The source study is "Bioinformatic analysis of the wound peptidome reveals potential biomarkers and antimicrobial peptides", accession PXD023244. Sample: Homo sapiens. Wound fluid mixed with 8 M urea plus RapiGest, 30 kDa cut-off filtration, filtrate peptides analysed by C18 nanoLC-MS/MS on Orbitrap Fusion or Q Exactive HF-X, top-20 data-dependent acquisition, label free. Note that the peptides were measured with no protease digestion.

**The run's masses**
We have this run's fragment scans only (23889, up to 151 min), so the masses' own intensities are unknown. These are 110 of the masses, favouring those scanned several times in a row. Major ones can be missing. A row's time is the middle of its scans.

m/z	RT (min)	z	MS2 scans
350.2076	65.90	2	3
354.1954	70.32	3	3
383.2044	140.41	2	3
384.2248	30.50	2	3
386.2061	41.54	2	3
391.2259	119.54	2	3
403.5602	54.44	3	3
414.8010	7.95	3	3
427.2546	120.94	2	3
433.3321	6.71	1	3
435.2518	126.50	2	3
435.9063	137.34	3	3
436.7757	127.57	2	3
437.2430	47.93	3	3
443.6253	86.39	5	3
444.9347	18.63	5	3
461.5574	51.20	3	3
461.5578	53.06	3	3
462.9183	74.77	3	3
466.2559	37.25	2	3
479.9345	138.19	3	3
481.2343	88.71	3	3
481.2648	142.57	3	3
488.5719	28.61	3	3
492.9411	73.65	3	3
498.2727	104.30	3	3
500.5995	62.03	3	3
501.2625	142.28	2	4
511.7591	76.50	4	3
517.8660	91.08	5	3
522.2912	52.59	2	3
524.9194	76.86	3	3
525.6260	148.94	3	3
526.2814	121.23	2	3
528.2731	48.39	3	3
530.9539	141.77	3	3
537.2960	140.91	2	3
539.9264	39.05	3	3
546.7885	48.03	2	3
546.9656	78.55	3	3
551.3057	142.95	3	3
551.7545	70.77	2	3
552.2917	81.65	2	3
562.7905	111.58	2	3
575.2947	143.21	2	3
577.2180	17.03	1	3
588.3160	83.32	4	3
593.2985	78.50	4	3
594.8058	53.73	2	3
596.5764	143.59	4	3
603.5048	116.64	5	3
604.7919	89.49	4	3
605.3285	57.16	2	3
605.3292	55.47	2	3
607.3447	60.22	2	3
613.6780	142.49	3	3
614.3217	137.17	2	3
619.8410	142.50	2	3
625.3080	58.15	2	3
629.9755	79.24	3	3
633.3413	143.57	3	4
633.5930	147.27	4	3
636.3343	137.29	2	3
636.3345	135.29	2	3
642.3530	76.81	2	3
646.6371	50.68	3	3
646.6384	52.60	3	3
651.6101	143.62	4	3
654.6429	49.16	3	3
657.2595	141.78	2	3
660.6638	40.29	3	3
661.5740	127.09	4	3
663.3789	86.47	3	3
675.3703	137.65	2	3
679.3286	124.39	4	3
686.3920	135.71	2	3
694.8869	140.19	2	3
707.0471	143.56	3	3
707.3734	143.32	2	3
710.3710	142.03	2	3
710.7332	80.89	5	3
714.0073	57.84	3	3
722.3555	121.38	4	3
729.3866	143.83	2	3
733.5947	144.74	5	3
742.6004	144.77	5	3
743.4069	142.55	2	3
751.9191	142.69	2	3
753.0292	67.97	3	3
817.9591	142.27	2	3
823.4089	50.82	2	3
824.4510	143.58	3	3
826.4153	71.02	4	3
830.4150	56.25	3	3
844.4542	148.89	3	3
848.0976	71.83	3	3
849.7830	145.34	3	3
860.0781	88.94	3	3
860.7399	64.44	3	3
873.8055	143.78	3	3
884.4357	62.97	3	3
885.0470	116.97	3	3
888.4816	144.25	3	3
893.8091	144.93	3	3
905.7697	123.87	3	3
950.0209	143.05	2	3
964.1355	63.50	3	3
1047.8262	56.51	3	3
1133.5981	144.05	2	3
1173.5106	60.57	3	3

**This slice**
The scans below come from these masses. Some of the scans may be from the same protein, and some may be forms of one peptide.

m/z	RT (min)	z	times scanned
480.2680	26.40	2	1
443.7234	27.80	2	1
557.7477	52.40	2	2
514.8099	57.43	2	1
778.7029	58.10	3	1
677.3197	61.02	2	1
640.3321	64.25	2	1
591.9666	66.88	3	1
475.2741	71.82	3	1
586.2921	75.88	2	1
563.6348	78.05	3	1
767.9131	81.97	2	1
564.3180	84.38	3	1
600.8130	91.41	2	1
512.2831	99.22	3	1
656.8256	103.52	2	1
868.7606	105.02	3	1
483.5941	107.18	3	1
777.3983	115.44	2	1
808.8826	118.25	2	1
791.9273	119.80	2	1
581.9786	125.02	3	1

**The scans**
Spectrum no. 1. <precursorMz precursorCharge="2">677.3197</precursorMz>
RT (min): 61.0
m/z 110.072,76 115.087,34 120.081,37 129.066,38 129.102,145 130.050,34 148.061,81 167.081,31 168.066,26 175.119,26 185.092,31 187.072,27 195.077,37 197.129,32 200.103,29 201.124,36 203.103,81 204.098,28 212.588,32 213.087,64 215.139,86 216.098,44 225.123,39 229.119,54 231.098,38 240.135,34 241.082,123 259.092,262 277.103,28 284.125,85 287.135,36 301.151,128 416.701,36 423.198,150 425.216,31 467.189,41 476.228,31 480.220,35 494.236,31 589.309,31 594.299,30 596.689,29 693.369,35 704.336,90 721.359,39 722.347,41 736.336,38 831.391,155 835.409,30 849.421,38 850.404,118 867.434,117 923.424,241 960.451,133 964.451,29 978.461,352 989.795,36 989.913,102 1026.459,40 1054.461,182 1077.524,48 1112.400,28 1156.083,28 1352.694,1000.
Best hit: ELGGHLDQQVEE
Assignment confidence: 0.99
Could also be: none
From: Apolipoprotein A-IV (APOA4, P06727)
What each peak is: 110.072 (imm. H) | 130.050 (y1-H2O) | 148.061 (y1) | 215.139 (a2) | 225.123 (b2-H2O) | 259.092 (y2-H2O) | 277.103 (y2) | 416.701 (b8-H2O²⁺) | 423.198 (internal GHLD) | 476.228 (b5-H2O) | 494.236 (b5) | 589.309 (b6-H2O) | 704.336 (b7-H2O) | 722.347 (b7) | 850.404 (b8) | 960.451 (b9-H2O) | 978.461 (b9) | 1077.524 (b10)

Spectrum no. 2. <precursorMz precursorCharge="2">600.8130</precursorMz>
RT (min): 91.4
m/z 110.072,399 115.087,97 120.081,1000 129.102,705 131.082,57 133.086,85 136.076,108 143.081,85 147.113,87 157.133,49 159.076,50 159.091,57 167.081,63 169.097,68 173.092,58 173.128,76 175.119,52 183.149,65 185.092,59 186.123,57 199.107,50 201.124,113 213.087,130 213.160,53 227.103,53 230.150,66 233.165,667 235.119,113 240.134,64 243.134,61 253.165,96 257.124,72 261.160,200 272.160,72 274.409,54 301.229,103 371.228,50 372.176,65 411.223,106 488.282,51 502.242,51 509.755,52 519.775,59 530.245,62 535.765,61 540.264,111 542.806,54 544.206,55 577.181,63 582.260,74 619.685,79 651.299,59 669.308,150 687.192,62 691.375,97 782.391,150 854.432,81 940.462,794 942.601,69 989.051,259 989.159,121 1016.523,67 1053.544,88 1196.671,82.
Best hit: FLSALEEYTK
Assignment confidence: 0.99
Could also be: none
From: Apolipoprotein A-I (APOA1, P02647)
What each peak is: 120.081 (imm. F) | 129.102 (y1-H2O) | 131.082 (internal SA-CO) | 136.076 (imm. Y) | 147.113 (y1) | 159.076 (internal SA) | 173.128 (internal LS-CO) | 201.124 (internal LS) | 230.150 (y2-H2O) | 233.165 (a2) | 243.134 (internal LE) | 261.160 (b2) | 272.160 (internal LSA) | 372.176 (internal LEE) | 411.223 (y3) | 540.264 (y4) | 651.299 (y5-H2O) | 669.308 (y5) | 782.391 (y6) | 940.462 (y8) | 1053.544 (y9)

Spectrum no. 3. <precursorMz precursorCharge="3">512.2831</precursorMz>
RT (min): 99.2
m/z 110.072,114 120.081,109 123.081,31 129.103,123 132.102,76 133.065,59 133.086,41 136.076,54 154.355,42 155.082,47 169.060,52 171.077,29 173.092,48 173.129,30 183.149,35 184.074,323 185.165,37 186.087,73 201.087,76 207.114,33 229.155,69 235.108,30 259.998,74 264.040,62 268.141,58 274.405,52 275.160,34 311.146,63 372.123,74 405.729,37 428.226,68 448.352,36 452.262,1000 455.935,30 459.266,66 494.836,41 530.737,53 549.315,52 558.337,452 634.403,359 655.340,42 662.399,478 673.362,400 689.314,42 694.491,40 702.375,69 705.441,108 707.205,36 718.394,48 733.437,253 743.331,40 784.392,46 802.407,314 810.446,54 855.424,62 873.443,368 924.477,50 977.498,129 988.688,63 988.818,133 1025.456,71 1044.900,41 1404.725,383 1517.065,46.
Best hit: [-17.0265]-QRLAPLAEDVRGNL
Assignment confidence: 0.99
Could also be: none
From: Apolipoprotein A-IV (APOA4, P06727)
What each peak is: 132.102 (y1) | 173.092 (internal AE-CO) | 201.087 (internal AE) | 268.141 (b2) | 275.160 (b5²⁺) | 428.226 (internal DVRG) | 452.262 (b4) | 459.266 (y4) | 549.315 (b5) | 558.337 (y5) | 634.403 (a6) | 662.399 (b6) | 673.362 (y6) | 702.375 (b13²⁺) | 705.441 (a7) | 733.437 (b7) | 784.392 (y7-H2O) | 802.407 (y7) | 873.443 (y8) | 977.498 (b9)

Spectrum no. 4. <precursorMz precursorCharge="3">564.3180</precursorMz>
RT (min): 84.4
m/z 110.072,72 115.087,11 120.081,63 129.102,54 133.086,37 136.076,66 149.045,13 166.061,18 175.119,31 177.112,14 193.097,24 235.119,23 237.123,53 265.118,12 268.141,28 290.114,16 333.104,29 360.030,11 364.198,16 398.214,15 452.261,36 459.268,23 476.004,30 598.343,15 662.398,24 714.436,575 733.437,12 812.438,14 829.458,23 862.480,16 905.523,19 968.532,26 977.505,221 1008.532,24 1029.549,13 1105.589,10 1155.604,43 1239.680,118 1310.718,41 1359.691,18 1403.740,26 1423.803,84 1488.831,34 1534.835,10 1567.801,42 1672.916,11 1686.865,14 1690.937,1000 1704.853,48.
Compared with scan 3, this peptide measures about 156.10 Da heavier. Recurring here: that scan's b2, b4, b6, b7 and b9. Shifted by that mass: scan 3's y5 to 714.436 (y6 here), y6 to 829.458 (y7 here), y8 to 1029.549 (y9 here).
Best hit: [-17.0265]-QRLAPLAEDVRGNLR
Assignment confidence: 0.99
Could also be: none
From: Apolipoprotein A-IV (APOA4, P06727)
What each peak is: 175.119 (y1) | 268.141 (b2) | 364.198 (b3-NH3) | 452.261 (b4) | 459.268 (y4) | 598.343 (y5-NH3) | 662.398 (b6) | 714.436 (y6) | 733.437 (b7) | 812.438 (y7-NH3) | 829.458 (y7) | 862.480 (b8) | 977.505 (b9) | 1029.549 (y9) | 1239.680 (y11) | 1310.718 (y12) | 1403.740 (b13) | 1423.803 (y13) | 1690.937 (precursor)

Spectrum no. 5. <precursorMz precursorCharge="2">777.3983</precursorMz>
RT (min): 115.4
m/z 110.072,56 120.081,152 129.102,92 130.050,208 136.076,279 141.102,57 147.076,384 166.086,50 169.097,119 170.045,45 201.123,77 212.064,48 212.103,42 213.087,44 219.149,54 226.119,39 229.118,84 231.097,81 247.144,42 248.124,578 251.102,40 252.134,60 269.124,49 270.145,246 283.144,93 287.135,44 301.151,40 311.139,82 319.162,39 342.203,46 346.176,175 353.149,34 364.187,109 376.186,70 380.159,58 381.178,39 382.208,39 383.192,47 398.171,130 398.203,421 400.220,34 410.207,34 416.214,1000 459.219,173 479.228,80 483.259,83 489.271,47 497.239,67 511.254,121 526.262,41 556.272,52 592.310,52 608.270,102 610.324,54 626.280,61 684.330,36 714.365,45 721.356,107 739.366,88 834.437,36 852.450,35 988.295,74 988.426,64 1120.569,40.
Best hit: LSYFVELGTQPATQ
Assignment confidence: 0.99
Could also be: none
From: Apolipoprotein A-II (APOA2, P02652)
What each peak is: 120.081 (imm. F) | 130.050 (y1-NH3) | 136.076 (imm. Y) | 141.102 (internal PA-CO) | 147.076 (y1) | 169.097 (internal PA) | 201.123 (b2) | 219.149 (internal FV-CO) | 226.119 (internal QP) | 229.118 (internal VE) | 231.097 (y2-NH3) | 247.144 (internal FV) | 248.124 (y2) | 251.102 (internal SY) | 252.134 (internal PAT-H2O) | 269.124 (internal GTQ-H2O) | 270.145 (internal PAT) | 283.144 (internal YF-CO) | 287.135 (internal GTQ) | 301.151 (y3-H2O) | 311.139 (internal YF) | 319.162 (y3) | 342.203 (internal VEL) | 346.176 (b3-H2O) | 364.187 (b3) | 376.186 (internal FVE) | 380.159 (internal SYF-H2O) | 398.171 (internal SYF) | 398.203 (y4-H2O) | 400.220 (internal LGTQ) | 410.207 (internal YFV) | 416.214 (y4) | 483.259 (a4) | 489.271 (internal FVEL) | 497.239 (internal SYFV) | 511.254 (b4) | 526.262 (y5-H2O) | 592.310 (b5-H2O) | 610.324 (b5) | 684.330 (y7-H2O) | 721.356 (b6-H2O) | 739.366 (b6) | 834.437 (b7-H2O) | 852.450 (b7) | 1120.569 (b10-H2O)

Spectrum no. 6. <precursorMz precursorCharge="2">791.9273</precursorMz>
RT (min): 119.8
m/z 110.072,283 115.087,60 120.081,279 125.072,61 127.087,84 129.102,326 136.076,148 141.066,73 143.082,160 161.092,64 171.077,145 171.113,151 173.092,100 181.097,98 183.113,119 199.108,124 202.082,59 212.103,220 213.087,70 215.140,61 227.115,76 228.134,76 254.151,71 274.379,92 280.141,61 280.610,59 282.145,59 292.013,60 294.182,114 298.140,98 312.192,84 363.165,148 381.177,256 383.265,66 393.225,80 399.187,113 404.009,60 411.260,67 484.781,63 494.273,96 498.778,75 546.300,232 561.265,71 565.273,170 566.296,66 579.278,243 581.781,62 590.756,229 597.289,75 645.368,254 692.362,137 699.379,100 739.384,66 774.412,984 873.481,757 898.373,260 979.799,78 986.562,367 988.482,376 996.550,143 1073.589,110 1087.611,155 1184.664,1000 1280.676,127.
Best hit: [-17.0265]-QVSTPTLVEVSRNLG
Assignment confidence: 0.99
Could also be: none
From: Albumin (ALB, P02768)
What each peak is: 171.113 (y2-H2O) | 181.097 (internal TP-H2O) | 183.113 (a2) | 199.108 (internal TP) | 215.140 (internal TL) | 228.134 (internal NL) | 294.182 (internal PTL-H2O) | 298.140 (b3) | 312.192 (internal PTL) | 381.177 (b4-H2O) | 399.187 (b4) | 411.260 (internal PTLV) | 484.781 (y9-H2O²⁺) | 546.300 (y5) | 579.278 (b6-H2O) | 597.289 (b6) | 645.368 (y6) | 692.362 (b7-H2O) | 774.412 (y7) | 873.481 (y8) | 986.562 (y9) | 1087.611 (y10) | 1184.664 (y11) | 1280.676 (b12)

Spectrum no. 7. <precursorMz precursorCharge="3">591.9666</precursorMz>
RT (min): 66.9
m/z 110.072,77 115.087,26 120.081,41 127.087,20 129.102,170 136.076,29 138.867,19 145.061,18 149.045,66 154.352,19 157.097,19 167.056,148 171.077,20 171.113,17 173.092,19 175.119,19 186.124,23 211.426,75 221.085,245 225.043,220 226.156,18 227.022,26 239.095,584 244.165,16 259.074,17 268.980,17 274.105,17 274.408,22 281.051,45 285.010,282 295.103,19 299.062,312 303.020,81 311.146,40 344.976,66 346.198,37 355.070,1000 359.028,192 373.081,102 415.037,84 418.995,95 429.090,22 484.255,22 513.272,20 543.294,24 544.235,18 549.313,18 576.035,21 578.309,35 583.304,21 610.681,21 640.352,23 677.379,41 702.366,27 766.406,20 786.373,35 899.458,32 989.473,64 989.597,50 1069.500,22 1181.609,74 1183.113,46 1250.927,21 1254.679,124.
Best hit: GSEM[+15.9949]VVAGKLQDRGPDV
Assignment confidence: 0.90
Could also be: none
From: Inter-alpha-trypsin inhibitor heavy chain H4 (ITIH4, Q14624)
What each peak is: 145.061 (b2) | 274.105 (b3) | 543.294 (y5) | 578.309 (y11²⁺) | 677.379 (y13²⁺) | 786.373 (y7) | 899.458 (y8) | 1254.679 (y12)

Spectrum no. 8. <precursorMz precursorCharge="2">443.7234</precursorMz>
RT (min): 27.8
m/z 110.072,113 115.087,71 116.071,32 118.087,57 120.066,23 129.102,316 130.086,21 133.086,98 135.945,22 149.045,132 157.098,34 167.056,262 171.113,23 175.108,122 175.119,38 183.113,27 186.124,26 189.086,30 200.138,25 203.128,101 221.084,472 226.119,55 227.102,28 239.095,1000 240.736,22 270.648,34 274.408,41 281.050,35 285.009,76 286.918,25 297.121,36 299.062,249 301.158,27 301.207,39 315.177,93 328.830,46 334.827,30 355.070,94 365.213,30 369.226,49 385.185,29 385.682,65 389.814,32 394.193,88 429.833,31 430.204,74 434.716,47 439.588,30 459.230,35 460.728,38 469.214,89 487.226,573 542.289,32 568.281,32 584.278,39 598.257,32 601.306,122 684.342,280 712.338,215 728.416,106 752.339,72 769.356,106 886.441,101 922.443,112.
Best hit: RGSEGPQGV
Assignment confidence: 0.95
Could also be: none
From: Collagen alpha-1(I) chain (COL1A1, P02452)
What each peak is: 118.087 (y1) | 157.098 (y2-H2O) | 175.108 (y2) | 301.158 (b3) | 385.185 (b8²⁺) | 430.204 (b4) | 434.716 (precursor-H2O²⁺) | 459.230 (a5) | 469.214 (b5-H2O) | 487.226 (b5) | 584.278 (b6) | 684.342 (a7) | 712.338 (b7) | 752.339 (b8-NH3) | 769.356 (b8) | 886.441 (precursor)

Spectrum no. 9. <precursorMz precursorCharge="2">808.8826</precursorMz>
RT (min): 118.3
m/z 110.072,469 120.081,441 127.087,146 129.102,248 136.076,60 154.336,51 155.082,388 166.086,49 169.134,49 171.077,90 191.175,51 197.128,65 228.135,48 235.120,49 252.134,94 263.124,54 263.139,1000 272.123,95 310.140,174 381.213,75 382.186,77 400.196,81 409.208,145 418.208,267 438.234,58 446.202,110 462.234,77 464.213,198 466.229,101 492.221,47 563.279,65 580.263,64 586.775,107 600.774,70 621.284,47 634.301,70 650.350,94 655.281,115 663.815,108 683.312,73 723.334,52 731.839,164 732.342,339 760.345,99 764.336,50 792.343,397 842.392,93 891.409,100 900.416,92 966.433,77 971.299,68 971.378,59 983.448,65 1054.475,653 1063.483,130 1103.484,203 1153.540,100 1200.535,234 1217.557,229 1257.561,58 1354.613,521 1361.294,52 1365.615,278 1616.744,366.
Best hit: PGPPDVPDHAAYHPF
Assignment confidence: 0.99
Could also be: none
From: Inter-alpha-trypsin inhibitor heavy chain H4 (ITIH4, Q14624)
What each peak is: 110.072 (imm. H) | 120.081 (imm. F) | 127.087 (a2) | 136.076 (imm. Y) | 155.082 (b2) | 166.086 (y1) | 169.134 (internal VP-CO) | 197.128 (internal VP) | 235.120 (internal HP) | 252.134 (b3) | 263.139 (y2) | 310.140 (internal PPD) | 382.186 (y3-H2O) | 400.196 (y3) | 409.208 (internal PPDV) | 446.202 (b5-H2O) | 464.213 (b5) | 492.221 (internal PDHAA) | 563.279 (b6) | 621.284 (internal PPDVPD) | 634.301 (y5) | 655.281 (internal PDHAAY) | 683.312 (y12²⁺) | 731.839 (y13²⁺) | 760.345 (y14²⁺) | 842.392 (y7) | 983.448 (b10) | 1153.540 (y10) | 1217.557 (b12) | 1354.613 (b13) | 1365.615 (y12) | 1616.744 (precursor)

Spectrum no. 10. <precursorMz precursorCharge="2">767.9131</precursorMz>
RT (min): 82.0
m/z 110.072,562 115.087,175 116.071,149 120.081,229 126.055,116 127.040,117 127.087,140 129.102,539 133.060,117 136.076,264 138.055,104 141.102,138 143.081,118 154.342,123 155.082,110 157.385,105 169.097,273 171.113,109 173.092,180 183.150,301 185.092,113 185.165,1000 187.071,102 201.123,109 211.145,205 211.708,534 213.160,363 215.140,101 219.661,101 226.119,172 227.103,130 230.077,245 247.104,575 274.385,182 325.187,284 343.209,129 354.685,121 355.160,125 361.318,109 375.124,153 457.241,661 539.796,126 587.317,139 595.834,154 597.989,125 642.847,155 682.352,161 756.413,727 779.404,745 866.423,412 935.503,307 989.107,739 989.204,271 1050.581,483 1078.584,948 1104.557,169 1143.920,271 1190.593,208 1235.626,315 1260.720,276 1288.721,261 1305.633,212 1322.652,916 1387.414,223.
Best hit: LVSNWRPPQPINN
Assignment confidence: 0.99
Could also be: none
From: Carbonic anhydrase 3 (CA3, P07451)
What each peak is: 133.060 (y1) | 183.150 (internal PI-CO) | 185.165 (a2) | 211.145 (internal PI) | 213.160 (b2) | 226.119 (internal PQ) | 230.077 (y2-NH3) | 247.104 (y2) | 325.187 (internal PIN) | 457.241 (y4) | 539.796 (b9²⁺) | 682.352 (y6) | 756.413 (b6) | 779.404 (y7) | 935.503 (y8) | 1050.581 (a9) | 1078.584 (b9) | 1104.557 (y9-NH3) | 1235.626 (y10) | 1260.720 (a11) | 1288.721 (b11) | 1305.633 (y11-NH3) | 1322.652 (y11)

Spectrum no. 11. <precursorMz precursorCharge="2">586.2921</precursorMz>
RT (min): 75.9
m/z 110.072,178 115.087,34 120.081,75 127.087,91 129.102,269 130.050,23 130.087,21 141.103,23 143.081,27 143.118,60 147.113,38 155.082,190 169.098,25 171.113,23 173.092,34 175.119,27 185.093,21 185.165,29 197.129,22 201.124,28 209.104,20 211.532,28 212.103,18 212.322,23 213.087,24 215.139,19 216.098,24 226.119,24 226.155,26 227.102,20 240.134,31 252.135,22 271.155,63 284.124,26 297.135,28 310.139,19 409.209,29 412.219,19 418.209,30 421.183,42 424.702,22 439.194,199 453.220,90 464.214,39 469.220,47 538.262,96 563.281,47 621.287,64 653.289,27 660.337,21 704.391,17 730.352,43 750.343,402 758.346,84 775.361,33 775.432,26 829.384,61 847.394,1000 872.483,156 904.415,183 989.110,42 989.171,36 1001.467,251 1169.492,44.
Best hit: GLPGPPDVPDHA
Assignment confidence: 0.99
Could also be: none
From: Inter-alpha-trypsin inhibitor heavy chain H4 (ITIH4, Q14624)
What each peak is: 110.072 (imm. H) | 127.087 (internal PG-CO) | 143.118 (a2) | 155.082 (internal PG) | 171.113 (b2) | 185.093 (internal PD-CO) | 197.129 (internal VP) | 209.104 (y2-H2O) | 213.087 (internal PD) | 252.135 (internal PGP) | 310.139 (internal PPD) | 409.209 (internal PPDV) | 421.183 (y4-H2O) | 439.194 (y4) | 464.214 (internal PGPPD) | 538.262 (y5) | 563.281 (internal PGPPDV) | 621.287 (internal PPDVPD) | 653.289 (y6) | 750.343 (y7) | 829.384 (y8-H2O) | 847.394 (y8) | 904.415 (y9) | 1001.467 (y10)

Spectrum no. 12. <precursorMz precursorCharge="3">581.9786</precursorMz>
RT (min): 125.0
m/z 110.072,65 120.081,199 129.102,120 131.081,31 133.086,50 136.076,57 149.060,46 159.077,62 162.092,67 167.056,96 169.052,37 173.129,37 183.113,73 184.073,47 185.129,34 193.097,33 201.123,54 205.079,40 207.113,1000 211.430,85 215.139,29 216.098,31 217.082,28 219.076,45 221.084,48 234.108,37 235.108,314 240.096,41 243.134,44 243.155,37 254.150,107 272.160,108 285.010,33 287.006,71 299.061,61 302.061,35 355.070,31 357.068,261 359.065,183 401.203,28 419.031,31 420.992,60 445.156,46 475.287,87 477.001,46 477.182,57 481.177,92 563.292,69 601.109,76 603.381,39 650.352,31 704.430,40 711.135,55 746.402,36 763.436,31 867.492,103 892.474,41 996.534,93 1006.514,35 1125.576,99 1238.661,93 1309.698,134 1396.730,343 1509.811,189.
Best hit: SFLSALEEYTKKLNT
Assignment confidence: 0.99
Could also be: none
From: Apolipoprotein A-I (APOA1, P02647)
What each peak is: 120.081 (imm. F) | 131.081 (internal SA-CO) | 136.076 (imm. Y) | 159.077 (internal SA) | 173.129 (internal LS-CO) | 183.113 (internal LS-H2O) | 185.129 (internal AL) | 201.123 (internal LS) | 207.113 (a2) | 215.139 (internal LE-CO) | 216.098 (y2-H2O) | 217.082 (y2-NH3) | 234.108 (y2) | 235.108 (b2) | 243.134 (internal LE) | 254.150 (internal LSA-H2O) | 272.160 (internal LSA) | 401.203 (internal SALE) | 475.287 (y4) | 563.292 (y9²⁺) | 603.381 (y5) | 704.430 (y6) | 746.402 (y13-H2O²⁺) | 867.492 (y7) | 996.534 (y8) | 1125.576 (y9) | 1238.661 (y10) | 1309.698 (y11) | 1396.730 (y12) | 1509.811 (y13)

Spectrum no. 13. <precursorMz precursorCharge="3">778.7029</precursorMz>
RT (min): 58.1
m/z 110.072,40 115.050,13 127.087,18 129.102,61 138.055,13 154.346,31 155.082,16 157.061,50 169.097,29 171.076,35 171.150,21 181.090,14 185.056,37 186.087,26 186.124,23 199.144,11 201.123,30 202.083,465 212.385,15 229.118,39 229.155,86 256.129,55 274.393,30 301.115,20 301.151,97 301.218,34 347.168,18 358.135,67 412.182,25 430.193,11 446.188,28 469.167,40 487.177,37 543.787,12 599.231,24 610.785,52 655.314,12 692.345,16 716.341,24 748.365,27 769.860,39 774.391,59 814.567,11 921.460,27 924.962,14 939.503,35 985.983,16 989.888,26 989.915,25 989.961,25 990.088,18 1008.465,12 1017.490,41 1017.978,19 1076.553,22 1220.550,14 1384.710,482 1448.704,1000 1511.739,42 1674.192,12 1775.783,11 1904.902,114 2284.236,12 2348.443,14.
Best hit: SNVEGDNAVPM[+15.9949]QHNNRPTQPL
Assignment confidence: 0.90
Could also be: none
From: Carbonic anhydrase 1 (CA1, P00915)
What each peak is: 110.072 (imm. H) | 185.056 (b2-NH3) | 186.087 (internal NA) | 201.123 (internal VE-CO) | 202.083 (b2) | 229.118 (internal VE) | 229.155 (y2) | 301.115 (internal DNA) | 301.151 (b3) | 358.135 (internal GDNA) | 412.182 (b4-H2O) | 430.193 (b4) | 716.341 (y12-NH3²⁺) | 774.391 (y13²⁺) | 939.503 (y8) | 1008.465 (y18-H2O²⁺) | 1076.553 (y9) | 1384.710 (y12-CH4SO) | 1448.704 (y12) | 1904.902 (y17)

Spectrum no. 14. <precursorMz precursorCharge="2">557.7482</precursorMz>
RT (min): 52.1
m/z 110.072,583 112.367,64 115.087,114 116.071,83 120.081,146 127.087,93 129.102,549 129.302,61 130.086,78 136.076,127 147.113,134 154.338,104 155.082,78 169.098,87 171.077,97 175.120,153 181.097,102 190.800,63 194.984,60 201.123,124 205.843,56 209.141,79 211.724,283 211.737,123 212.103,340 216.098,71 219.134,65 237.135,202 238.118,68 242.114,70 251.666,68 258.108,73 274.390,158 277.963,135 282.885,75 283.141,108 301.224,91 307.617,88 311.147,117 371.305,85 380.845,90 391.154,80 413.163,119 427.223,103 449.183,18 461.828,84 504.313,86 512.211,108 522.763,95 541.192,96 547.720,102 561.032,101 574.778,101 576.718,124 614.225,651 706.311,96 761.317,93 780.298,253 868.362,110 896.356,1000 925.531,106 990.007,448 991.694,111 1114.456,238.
Best hit: none found

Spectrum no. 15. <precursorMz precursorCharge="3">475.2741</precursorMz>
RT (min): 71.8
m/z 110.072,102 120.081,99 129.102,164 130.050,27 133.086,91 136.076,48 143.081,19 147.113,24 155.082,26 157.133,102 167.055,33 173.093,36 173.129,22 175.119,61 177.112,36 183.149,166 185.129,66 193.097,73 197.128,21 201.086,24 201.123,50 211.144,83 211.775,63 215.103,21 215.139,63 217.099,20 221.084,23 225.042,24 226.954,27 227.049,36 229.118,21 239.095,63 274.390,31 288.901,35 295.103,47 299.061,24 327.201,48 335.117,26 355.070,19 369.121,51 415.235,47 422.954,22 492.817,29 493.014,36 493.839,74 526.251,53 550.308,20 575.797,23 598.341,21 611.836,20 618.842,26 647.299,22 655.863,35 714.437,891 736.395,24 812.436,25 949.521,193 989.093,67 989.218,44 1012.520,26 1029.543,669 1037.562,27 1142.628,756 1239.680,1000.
Against scan 4, this peptide measures about 267.13 Da lighter. Shared peaks include scan 4's y1, y6, y9 and y11. Shifted by that mass: that scan's b4 to 185.129 (b2 here).
Best hit: LAPLAEDVRGNLR
Assignment confidence: 0.99
Could also be: none
From: Apolipoprotein A-IV (APOA4, P06727)
What each peak is: 157.133 (a2) | 173.093 (internal AE-CO) | 175.119 (y1) | 183.149 (internal PL-CO) | 185.129 (b2) | 201.086 (internal AE) | 211.144 (internal PL) | 215.103 (internal DV) | 415.235 (y7²⁺) | 526.251 (internal PLAED) | 598.341 (y5-NH3) | 611.836 (y11-NH3²⁺) | 655.863 (y12²⁺) | 714.437 (y6) | 812.436 (y7-NH3) | 1012.520 (y9-NH3) | 1029.543 (y9) | 1142.628 (y10) | 1239.680 (y11)

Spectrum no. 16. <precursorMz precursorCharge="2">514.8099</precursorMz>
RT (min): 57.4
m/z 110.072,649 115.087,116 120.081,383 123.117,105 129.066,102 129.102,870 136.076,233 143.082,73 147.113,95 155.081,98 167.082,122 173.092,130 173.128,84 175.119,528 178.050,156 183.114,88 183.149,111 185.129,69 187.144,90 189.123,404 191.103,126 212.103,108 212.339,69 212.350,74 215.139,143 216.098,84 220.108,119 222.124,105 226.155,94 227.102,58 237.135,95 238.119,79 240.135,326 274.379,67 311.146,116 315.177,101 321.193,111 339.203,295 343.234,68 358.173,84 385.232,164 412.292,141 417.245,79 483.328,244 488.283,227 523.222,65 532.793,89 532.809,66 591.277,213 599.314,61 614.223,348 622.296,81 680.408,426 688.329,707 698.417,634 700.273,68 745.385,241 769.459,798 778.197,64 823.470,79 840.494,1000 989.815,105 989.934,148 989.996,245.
Best hit: KLVAASQAALG
Assignment confidence: 0.95
Could also be: none
From: Albumin (ALB, P02768)
What each peak is: 189.123 (y2) | 358.173 (internal AASQ) | 385.232 (b8²⁺) | 412.292 (b4) | 483.328 (b5) | 599.314 (y7-H2O) | 680.408 (b7-H2O) | 698.417 (b7) | 769.459 (b8) | 823.470 (b9-NH3) | 840.494 (b9)

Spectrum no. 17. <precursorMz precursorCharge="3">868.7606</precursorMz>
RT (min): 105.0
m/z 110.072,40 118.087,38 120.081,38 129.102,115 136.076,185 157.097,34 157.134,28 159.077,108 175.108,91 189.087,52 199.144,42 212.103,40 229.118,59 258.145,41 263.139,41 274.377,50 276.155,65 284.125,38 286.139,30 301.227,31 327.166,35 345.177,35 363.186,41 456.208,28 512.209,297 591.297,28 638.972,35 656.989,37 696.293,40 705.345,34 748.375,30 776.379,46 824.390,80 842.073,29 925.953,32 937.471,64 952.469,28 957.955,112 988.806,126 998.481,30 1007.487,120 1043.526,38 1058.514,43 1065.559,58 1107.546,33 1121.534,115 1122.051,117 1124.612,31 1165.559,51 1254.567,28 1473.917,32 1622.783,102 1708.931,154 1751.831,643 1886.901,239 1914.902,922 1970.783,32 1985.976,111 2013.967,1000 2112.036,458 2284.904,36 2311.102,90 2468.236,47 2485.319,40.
Best hit: [-17.0265]-QERDPSKIKWGDAGAEYVVESTGV
Assignment confidence: 0.99
Could also be: none
From: Glyceraldehyde-3-phosphate dehydrogenase (GAPDH, P04406)
What each peak is: 118.087 (y1) | 136.076 (imm. Y) | 157.097 (y2-H2O) | 159.077 (internal TG) | 175.108 (y2) | 189.087 (internal ST) | 199.144 (internal VV) | 229.118 (internal VE) | 258.145 (y3-H2O) | 263.139 (internal YV) | 276.155 (y3) | 345.177 (y4-H2O) | 363.186 (y4) | 512.209 (b4) | 591.297 (y6) | 696.293 (b6) | 776.379 (b14²⁺) | 824.390 (b7) | 937.471 (b8) | 957.955 (b17²⁺) | 998.481 (b18-H2O²⁺) | 1007.487 (b18²⁺) | 1065.559 (b9) | 1121.534 (b20²⁺) | 1622.783 (b15) | 1751.831 (b16) | 1886.901 (a17) | 1914.902 (b17) | 1985.976 (a18) | 2013.967 (b18) | 2311.102 (b21-H2O)

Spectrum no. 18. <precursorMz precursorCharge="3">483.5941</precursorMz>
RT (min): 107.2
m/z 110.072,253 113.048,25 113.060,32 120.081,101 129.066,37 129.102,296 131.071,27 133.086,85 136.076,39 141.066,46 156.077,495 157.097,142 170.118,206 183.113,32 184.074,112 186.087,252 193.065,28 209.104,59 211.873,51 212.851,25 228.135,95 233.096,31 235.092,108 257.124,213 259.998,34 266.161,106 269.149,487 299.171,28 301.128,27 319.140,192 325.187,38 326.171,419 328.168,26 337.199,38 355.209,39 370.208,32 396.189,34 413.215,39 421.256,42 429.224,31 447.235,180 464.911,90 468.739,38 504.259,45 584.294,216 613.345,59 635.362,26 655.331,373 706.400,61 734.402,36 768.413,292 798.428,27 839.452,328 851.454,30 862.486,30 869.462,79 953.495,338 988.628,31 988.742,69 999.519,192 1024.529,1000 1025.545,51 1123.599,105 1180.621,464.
Best hit: AHKGWALDTVTIH
Assignment confidence: 0.99
Could also be: none
From: Dynein axonemal heavy chain 8 (DNAH8, Q96JB1)
What each peak is: 110.072 (imm. H) | 156.077 (y1) | 209.104 (b2) | 326.171 (b6²⁺) | 337.199 (b3) | 370.208 (y3) | 798.428 (y7) | 851.454 (y8-H2O) | 869.462 (y8) | 1180.621 (b11)

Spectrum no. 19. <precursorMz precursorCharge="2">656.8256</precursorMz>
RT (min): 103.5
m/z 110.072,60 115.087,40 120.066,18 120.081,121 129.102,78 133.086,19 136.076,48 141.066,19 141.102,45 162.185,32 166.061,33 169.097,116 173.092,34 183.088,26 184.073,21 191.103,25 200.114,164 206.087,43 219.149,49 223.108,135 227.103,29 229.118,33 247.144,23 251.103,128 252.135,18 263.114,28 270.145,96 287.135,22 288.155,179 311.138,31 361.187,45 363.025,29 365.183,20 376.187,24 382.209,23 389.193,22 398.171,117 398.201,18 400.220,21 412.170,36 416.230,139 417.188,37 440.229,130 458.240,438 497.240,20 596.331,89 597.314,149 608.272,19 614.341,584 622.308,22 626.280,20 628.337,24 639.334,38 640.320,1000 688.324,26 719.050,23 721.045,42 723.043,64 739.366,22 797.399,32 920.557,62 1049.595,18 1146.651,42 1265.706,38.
Best hit: SYFVELGTQPAT
Assignment confidence: 0.99
Could also be: none
From: Apolipoprotein A-II (APOA2, P02652)
What each peak is: 120.066 (y1) | 120.081 (imm. F) | 136.076 (imm. Y) | 173.092 (y2-H2O) | 191.103 (y2) | 223.108 (a2) | 251.103 (b2) | 270.145 (y3-H2O) | 288.155 (y3) | 398.171 (b3) | 398.201 (y4-H2O) | 497.240 (b4) | 608.272 (b5-H2O) | 626.280 (b5) | 739.366 (b6)

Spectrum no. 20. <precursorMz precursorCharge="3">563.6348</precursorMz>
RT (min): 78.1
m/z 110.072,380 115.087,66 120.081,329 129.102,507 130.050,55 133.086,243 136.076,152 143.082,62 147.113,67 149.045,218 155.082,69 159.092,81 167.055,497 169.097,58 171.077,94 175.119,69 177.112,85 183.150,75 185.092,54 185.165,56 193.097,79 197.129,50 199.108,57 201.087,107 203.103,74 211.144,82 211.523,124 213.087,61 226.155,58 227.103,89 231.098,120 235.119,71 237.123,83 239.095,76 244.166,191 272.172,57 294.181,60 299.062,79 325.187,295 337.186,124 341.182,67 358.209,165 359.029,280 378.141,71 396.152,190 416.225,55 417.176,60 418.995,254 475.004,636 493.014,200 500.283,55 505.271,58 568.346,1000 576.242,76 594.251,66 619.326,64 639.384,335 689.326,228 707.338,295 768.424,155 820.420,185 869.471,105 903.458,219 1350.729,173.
Best hit: EEHPTLLTEAPLNPK
Assignment confidence: 0.99
Could also be: none
From: Actin, aortic smooth muscle (ACTA2, P62736) (or a close relative)
What each peak is: 110.072 (imm. H) | 129.102 (y1-H2O) | 147.113 (y1) | 226.155 (y2-H2O) | 231.098 (a2) | 244.166 (y2) | 325.187 (internal PLN) | 341.182 (y3-NH3) | 358.209 (y3) | 378.141 (b3-H2O) | 396.152 (b3) | 568.346 (y5) | 576.242 (b5-H2O) | 594.251 (b5) | 639.384 (y6) | 689.326 (b6-H2O) | 707.338 (b6) | 768.424 (y7) | 820.420 (b7) | 869.471 (y8) | 903.458 (b8-H2O)

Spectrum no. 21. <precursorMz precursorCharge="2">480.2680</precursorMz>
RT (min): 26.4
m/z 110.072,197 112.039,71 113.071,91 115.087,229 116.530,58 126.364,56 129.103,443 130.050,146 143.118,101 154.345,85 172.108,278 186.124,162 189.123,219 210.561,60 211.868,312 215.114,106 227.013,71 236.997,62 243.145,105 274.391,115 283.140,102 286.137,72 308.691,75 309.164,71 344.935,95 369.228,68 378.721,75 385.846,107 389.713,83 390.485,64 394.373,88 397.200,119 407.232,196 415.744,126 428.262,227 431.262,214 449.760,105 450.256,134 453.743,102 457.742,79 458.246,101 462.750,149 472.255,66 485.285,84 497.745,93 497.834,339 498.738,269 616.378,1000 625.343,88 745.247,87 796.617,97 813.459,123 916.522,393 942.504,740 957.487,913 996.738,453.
Best hit: AAGSGKKAAAGA
Assignment confidence: 0.40
Could also be: none
From: Hepatocyte nuclear factor 3-beta (FOXA2, Q9Y261), if the peptide is right
What each peak is: 115.087 (a2) | 172.108 (a3) | 308.691 (y7²⁺) | 407.232 (b10²⁺) | 472.255 (b6) | 616.378 (y7) | 813.459 (b10)

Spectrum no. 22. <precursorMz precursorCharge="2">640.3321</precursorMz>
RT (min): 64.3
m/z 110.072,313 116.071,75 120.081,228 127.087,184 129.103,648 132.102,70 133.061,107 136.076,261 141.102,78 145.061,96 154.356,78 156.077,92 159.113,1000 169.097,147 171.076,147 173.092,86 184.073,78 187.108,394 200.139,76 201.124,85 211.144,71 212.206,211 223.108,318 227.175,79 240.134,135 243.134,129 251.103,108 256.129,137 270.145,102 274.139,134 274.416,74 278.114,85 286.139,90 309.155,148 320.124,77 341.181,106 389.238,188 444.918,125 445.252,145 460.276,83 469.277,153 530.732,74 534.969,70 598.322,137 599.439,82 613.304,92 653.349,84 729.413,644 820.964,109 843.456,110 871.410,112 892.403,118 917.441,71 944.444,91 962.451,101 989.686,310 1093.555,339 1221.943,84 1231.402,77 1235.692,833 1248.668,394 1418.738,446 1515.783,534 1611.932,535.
Best hit: SVSYNPATAKEI
Assignment confidence: 0.99
Could also be: none
From: Carbonic anhydrase 1 (CA1, P00915)
What each peak is: 132.102 (y1) | 136.076 (imm. Y) | 159.113 (a2) | 169.097 (b2-H2O) | 187.108 (b2) | 243.134 (y2-H2O) | 256.129 (b3-H2O) | 270.145 (internal PAT) | 274.139 (b3) | 341.181 (internal PATA) | 389.238 (y3) | 460.276 (y4) | 469.277 (internal PATAK) | 598.322 (internal PATAKE) | 729.413 (y7) | 843.456 (y8) | 1093.555 (y10)

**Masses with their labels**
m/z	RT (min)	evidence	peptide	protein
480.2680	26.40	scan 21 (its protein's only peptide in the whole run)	AAGSGKKAAAGA (only a guess)	FOXA2, if the peptide is right (rests on one peptide)
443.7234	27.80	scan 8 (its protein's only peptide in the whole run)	RGSEGPQGV	COL1A1 (rests on one peptide)
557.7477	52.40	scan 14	unknown	-
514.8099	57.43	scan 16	KLVAASQAALG	ALB
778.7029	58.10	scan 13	SNVEGDNAVPM[+15.9949]QHNNRPTQPL	CA1
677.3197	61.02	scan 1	ELGGHLDQQVEE	APOA4
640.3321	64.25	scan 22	SVSYNPATAKEI	CA1
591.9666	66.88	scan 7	GSEM[+15.9949]VVAGKLQDRGPDV	ITIH4
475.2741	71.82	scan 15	LAPLAEDVRGNLR	APOA4
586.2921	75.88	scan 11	GLPGPPDVPDHA	ITIH4
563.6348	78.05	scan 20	EEHPTLLTEAPLNPK	ACTA2 (or a close relative)
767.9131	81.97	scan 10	LVSNWRPPQPINN	CA3
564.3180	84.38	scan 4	[-17.0265]-QRLAPLAEDVRGNLR	APOA4
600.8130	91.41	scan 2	FLSALEEYTK	APOA1
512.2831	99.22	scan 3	[-17.0265]-QRLAPLAEDVRGNL	APOA4
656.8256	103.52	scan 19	SYFVELGTQPAT	APOA2
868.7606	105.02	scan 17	[-17.0265]-QERDPSKIKWGDAGAEYVVESTGV	GAPDH
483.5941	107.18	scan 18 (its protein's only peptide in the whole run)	AHKGWALDTVTIH	DNAH8 (rests on one peptide)
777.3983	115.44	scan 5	LSYFVELGTQPATQ	APOA2
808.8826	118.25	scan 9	PGPPDVPDHAAYHPF	ITIH4
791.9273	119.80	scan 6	[-17.0265]-QVSTPTLVEVSRNLG	ALB
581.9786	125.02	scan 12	SFLSALEEYTKKLNT	APOA1

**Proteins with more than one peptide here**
- Scans 1, 3, 4 and 15: 4 peptides of Apolipoprotein A-IV (APOA4, P06727). These scans cover residues 265-279 and 291-302 of its 396 residues.
- Scans 2 and 12: 2 peptides of Apolipoprotein A-I (APOA1, P02647). These scans cover residues 252-266 of its 267 residues.
- Scans 5 and 19: 2 peptides of Apolipoprotein A-II (APOA2, P02652). These scans cover residues 87-100 of its 100 residues.
- Scans 6 and 16: 2 peptides of Albumin (ALB, P02768). These scans cover residues 441-455 and 598-608 of its 609 residues.
- Scans 7, 9 and 11: 3 peptides of Inter-alpha-trypsin inhibitor heavy chain H4 (ITIH4, Q14624). These scans cover residues 488-504 and 671-687 of its 930 residues.
- Scans 13 and 22: 2 peptides of Carbonic anhydrase 1 (CA1, P00915). These scans cover residues 49-60 and 232-252 of its 261 residues.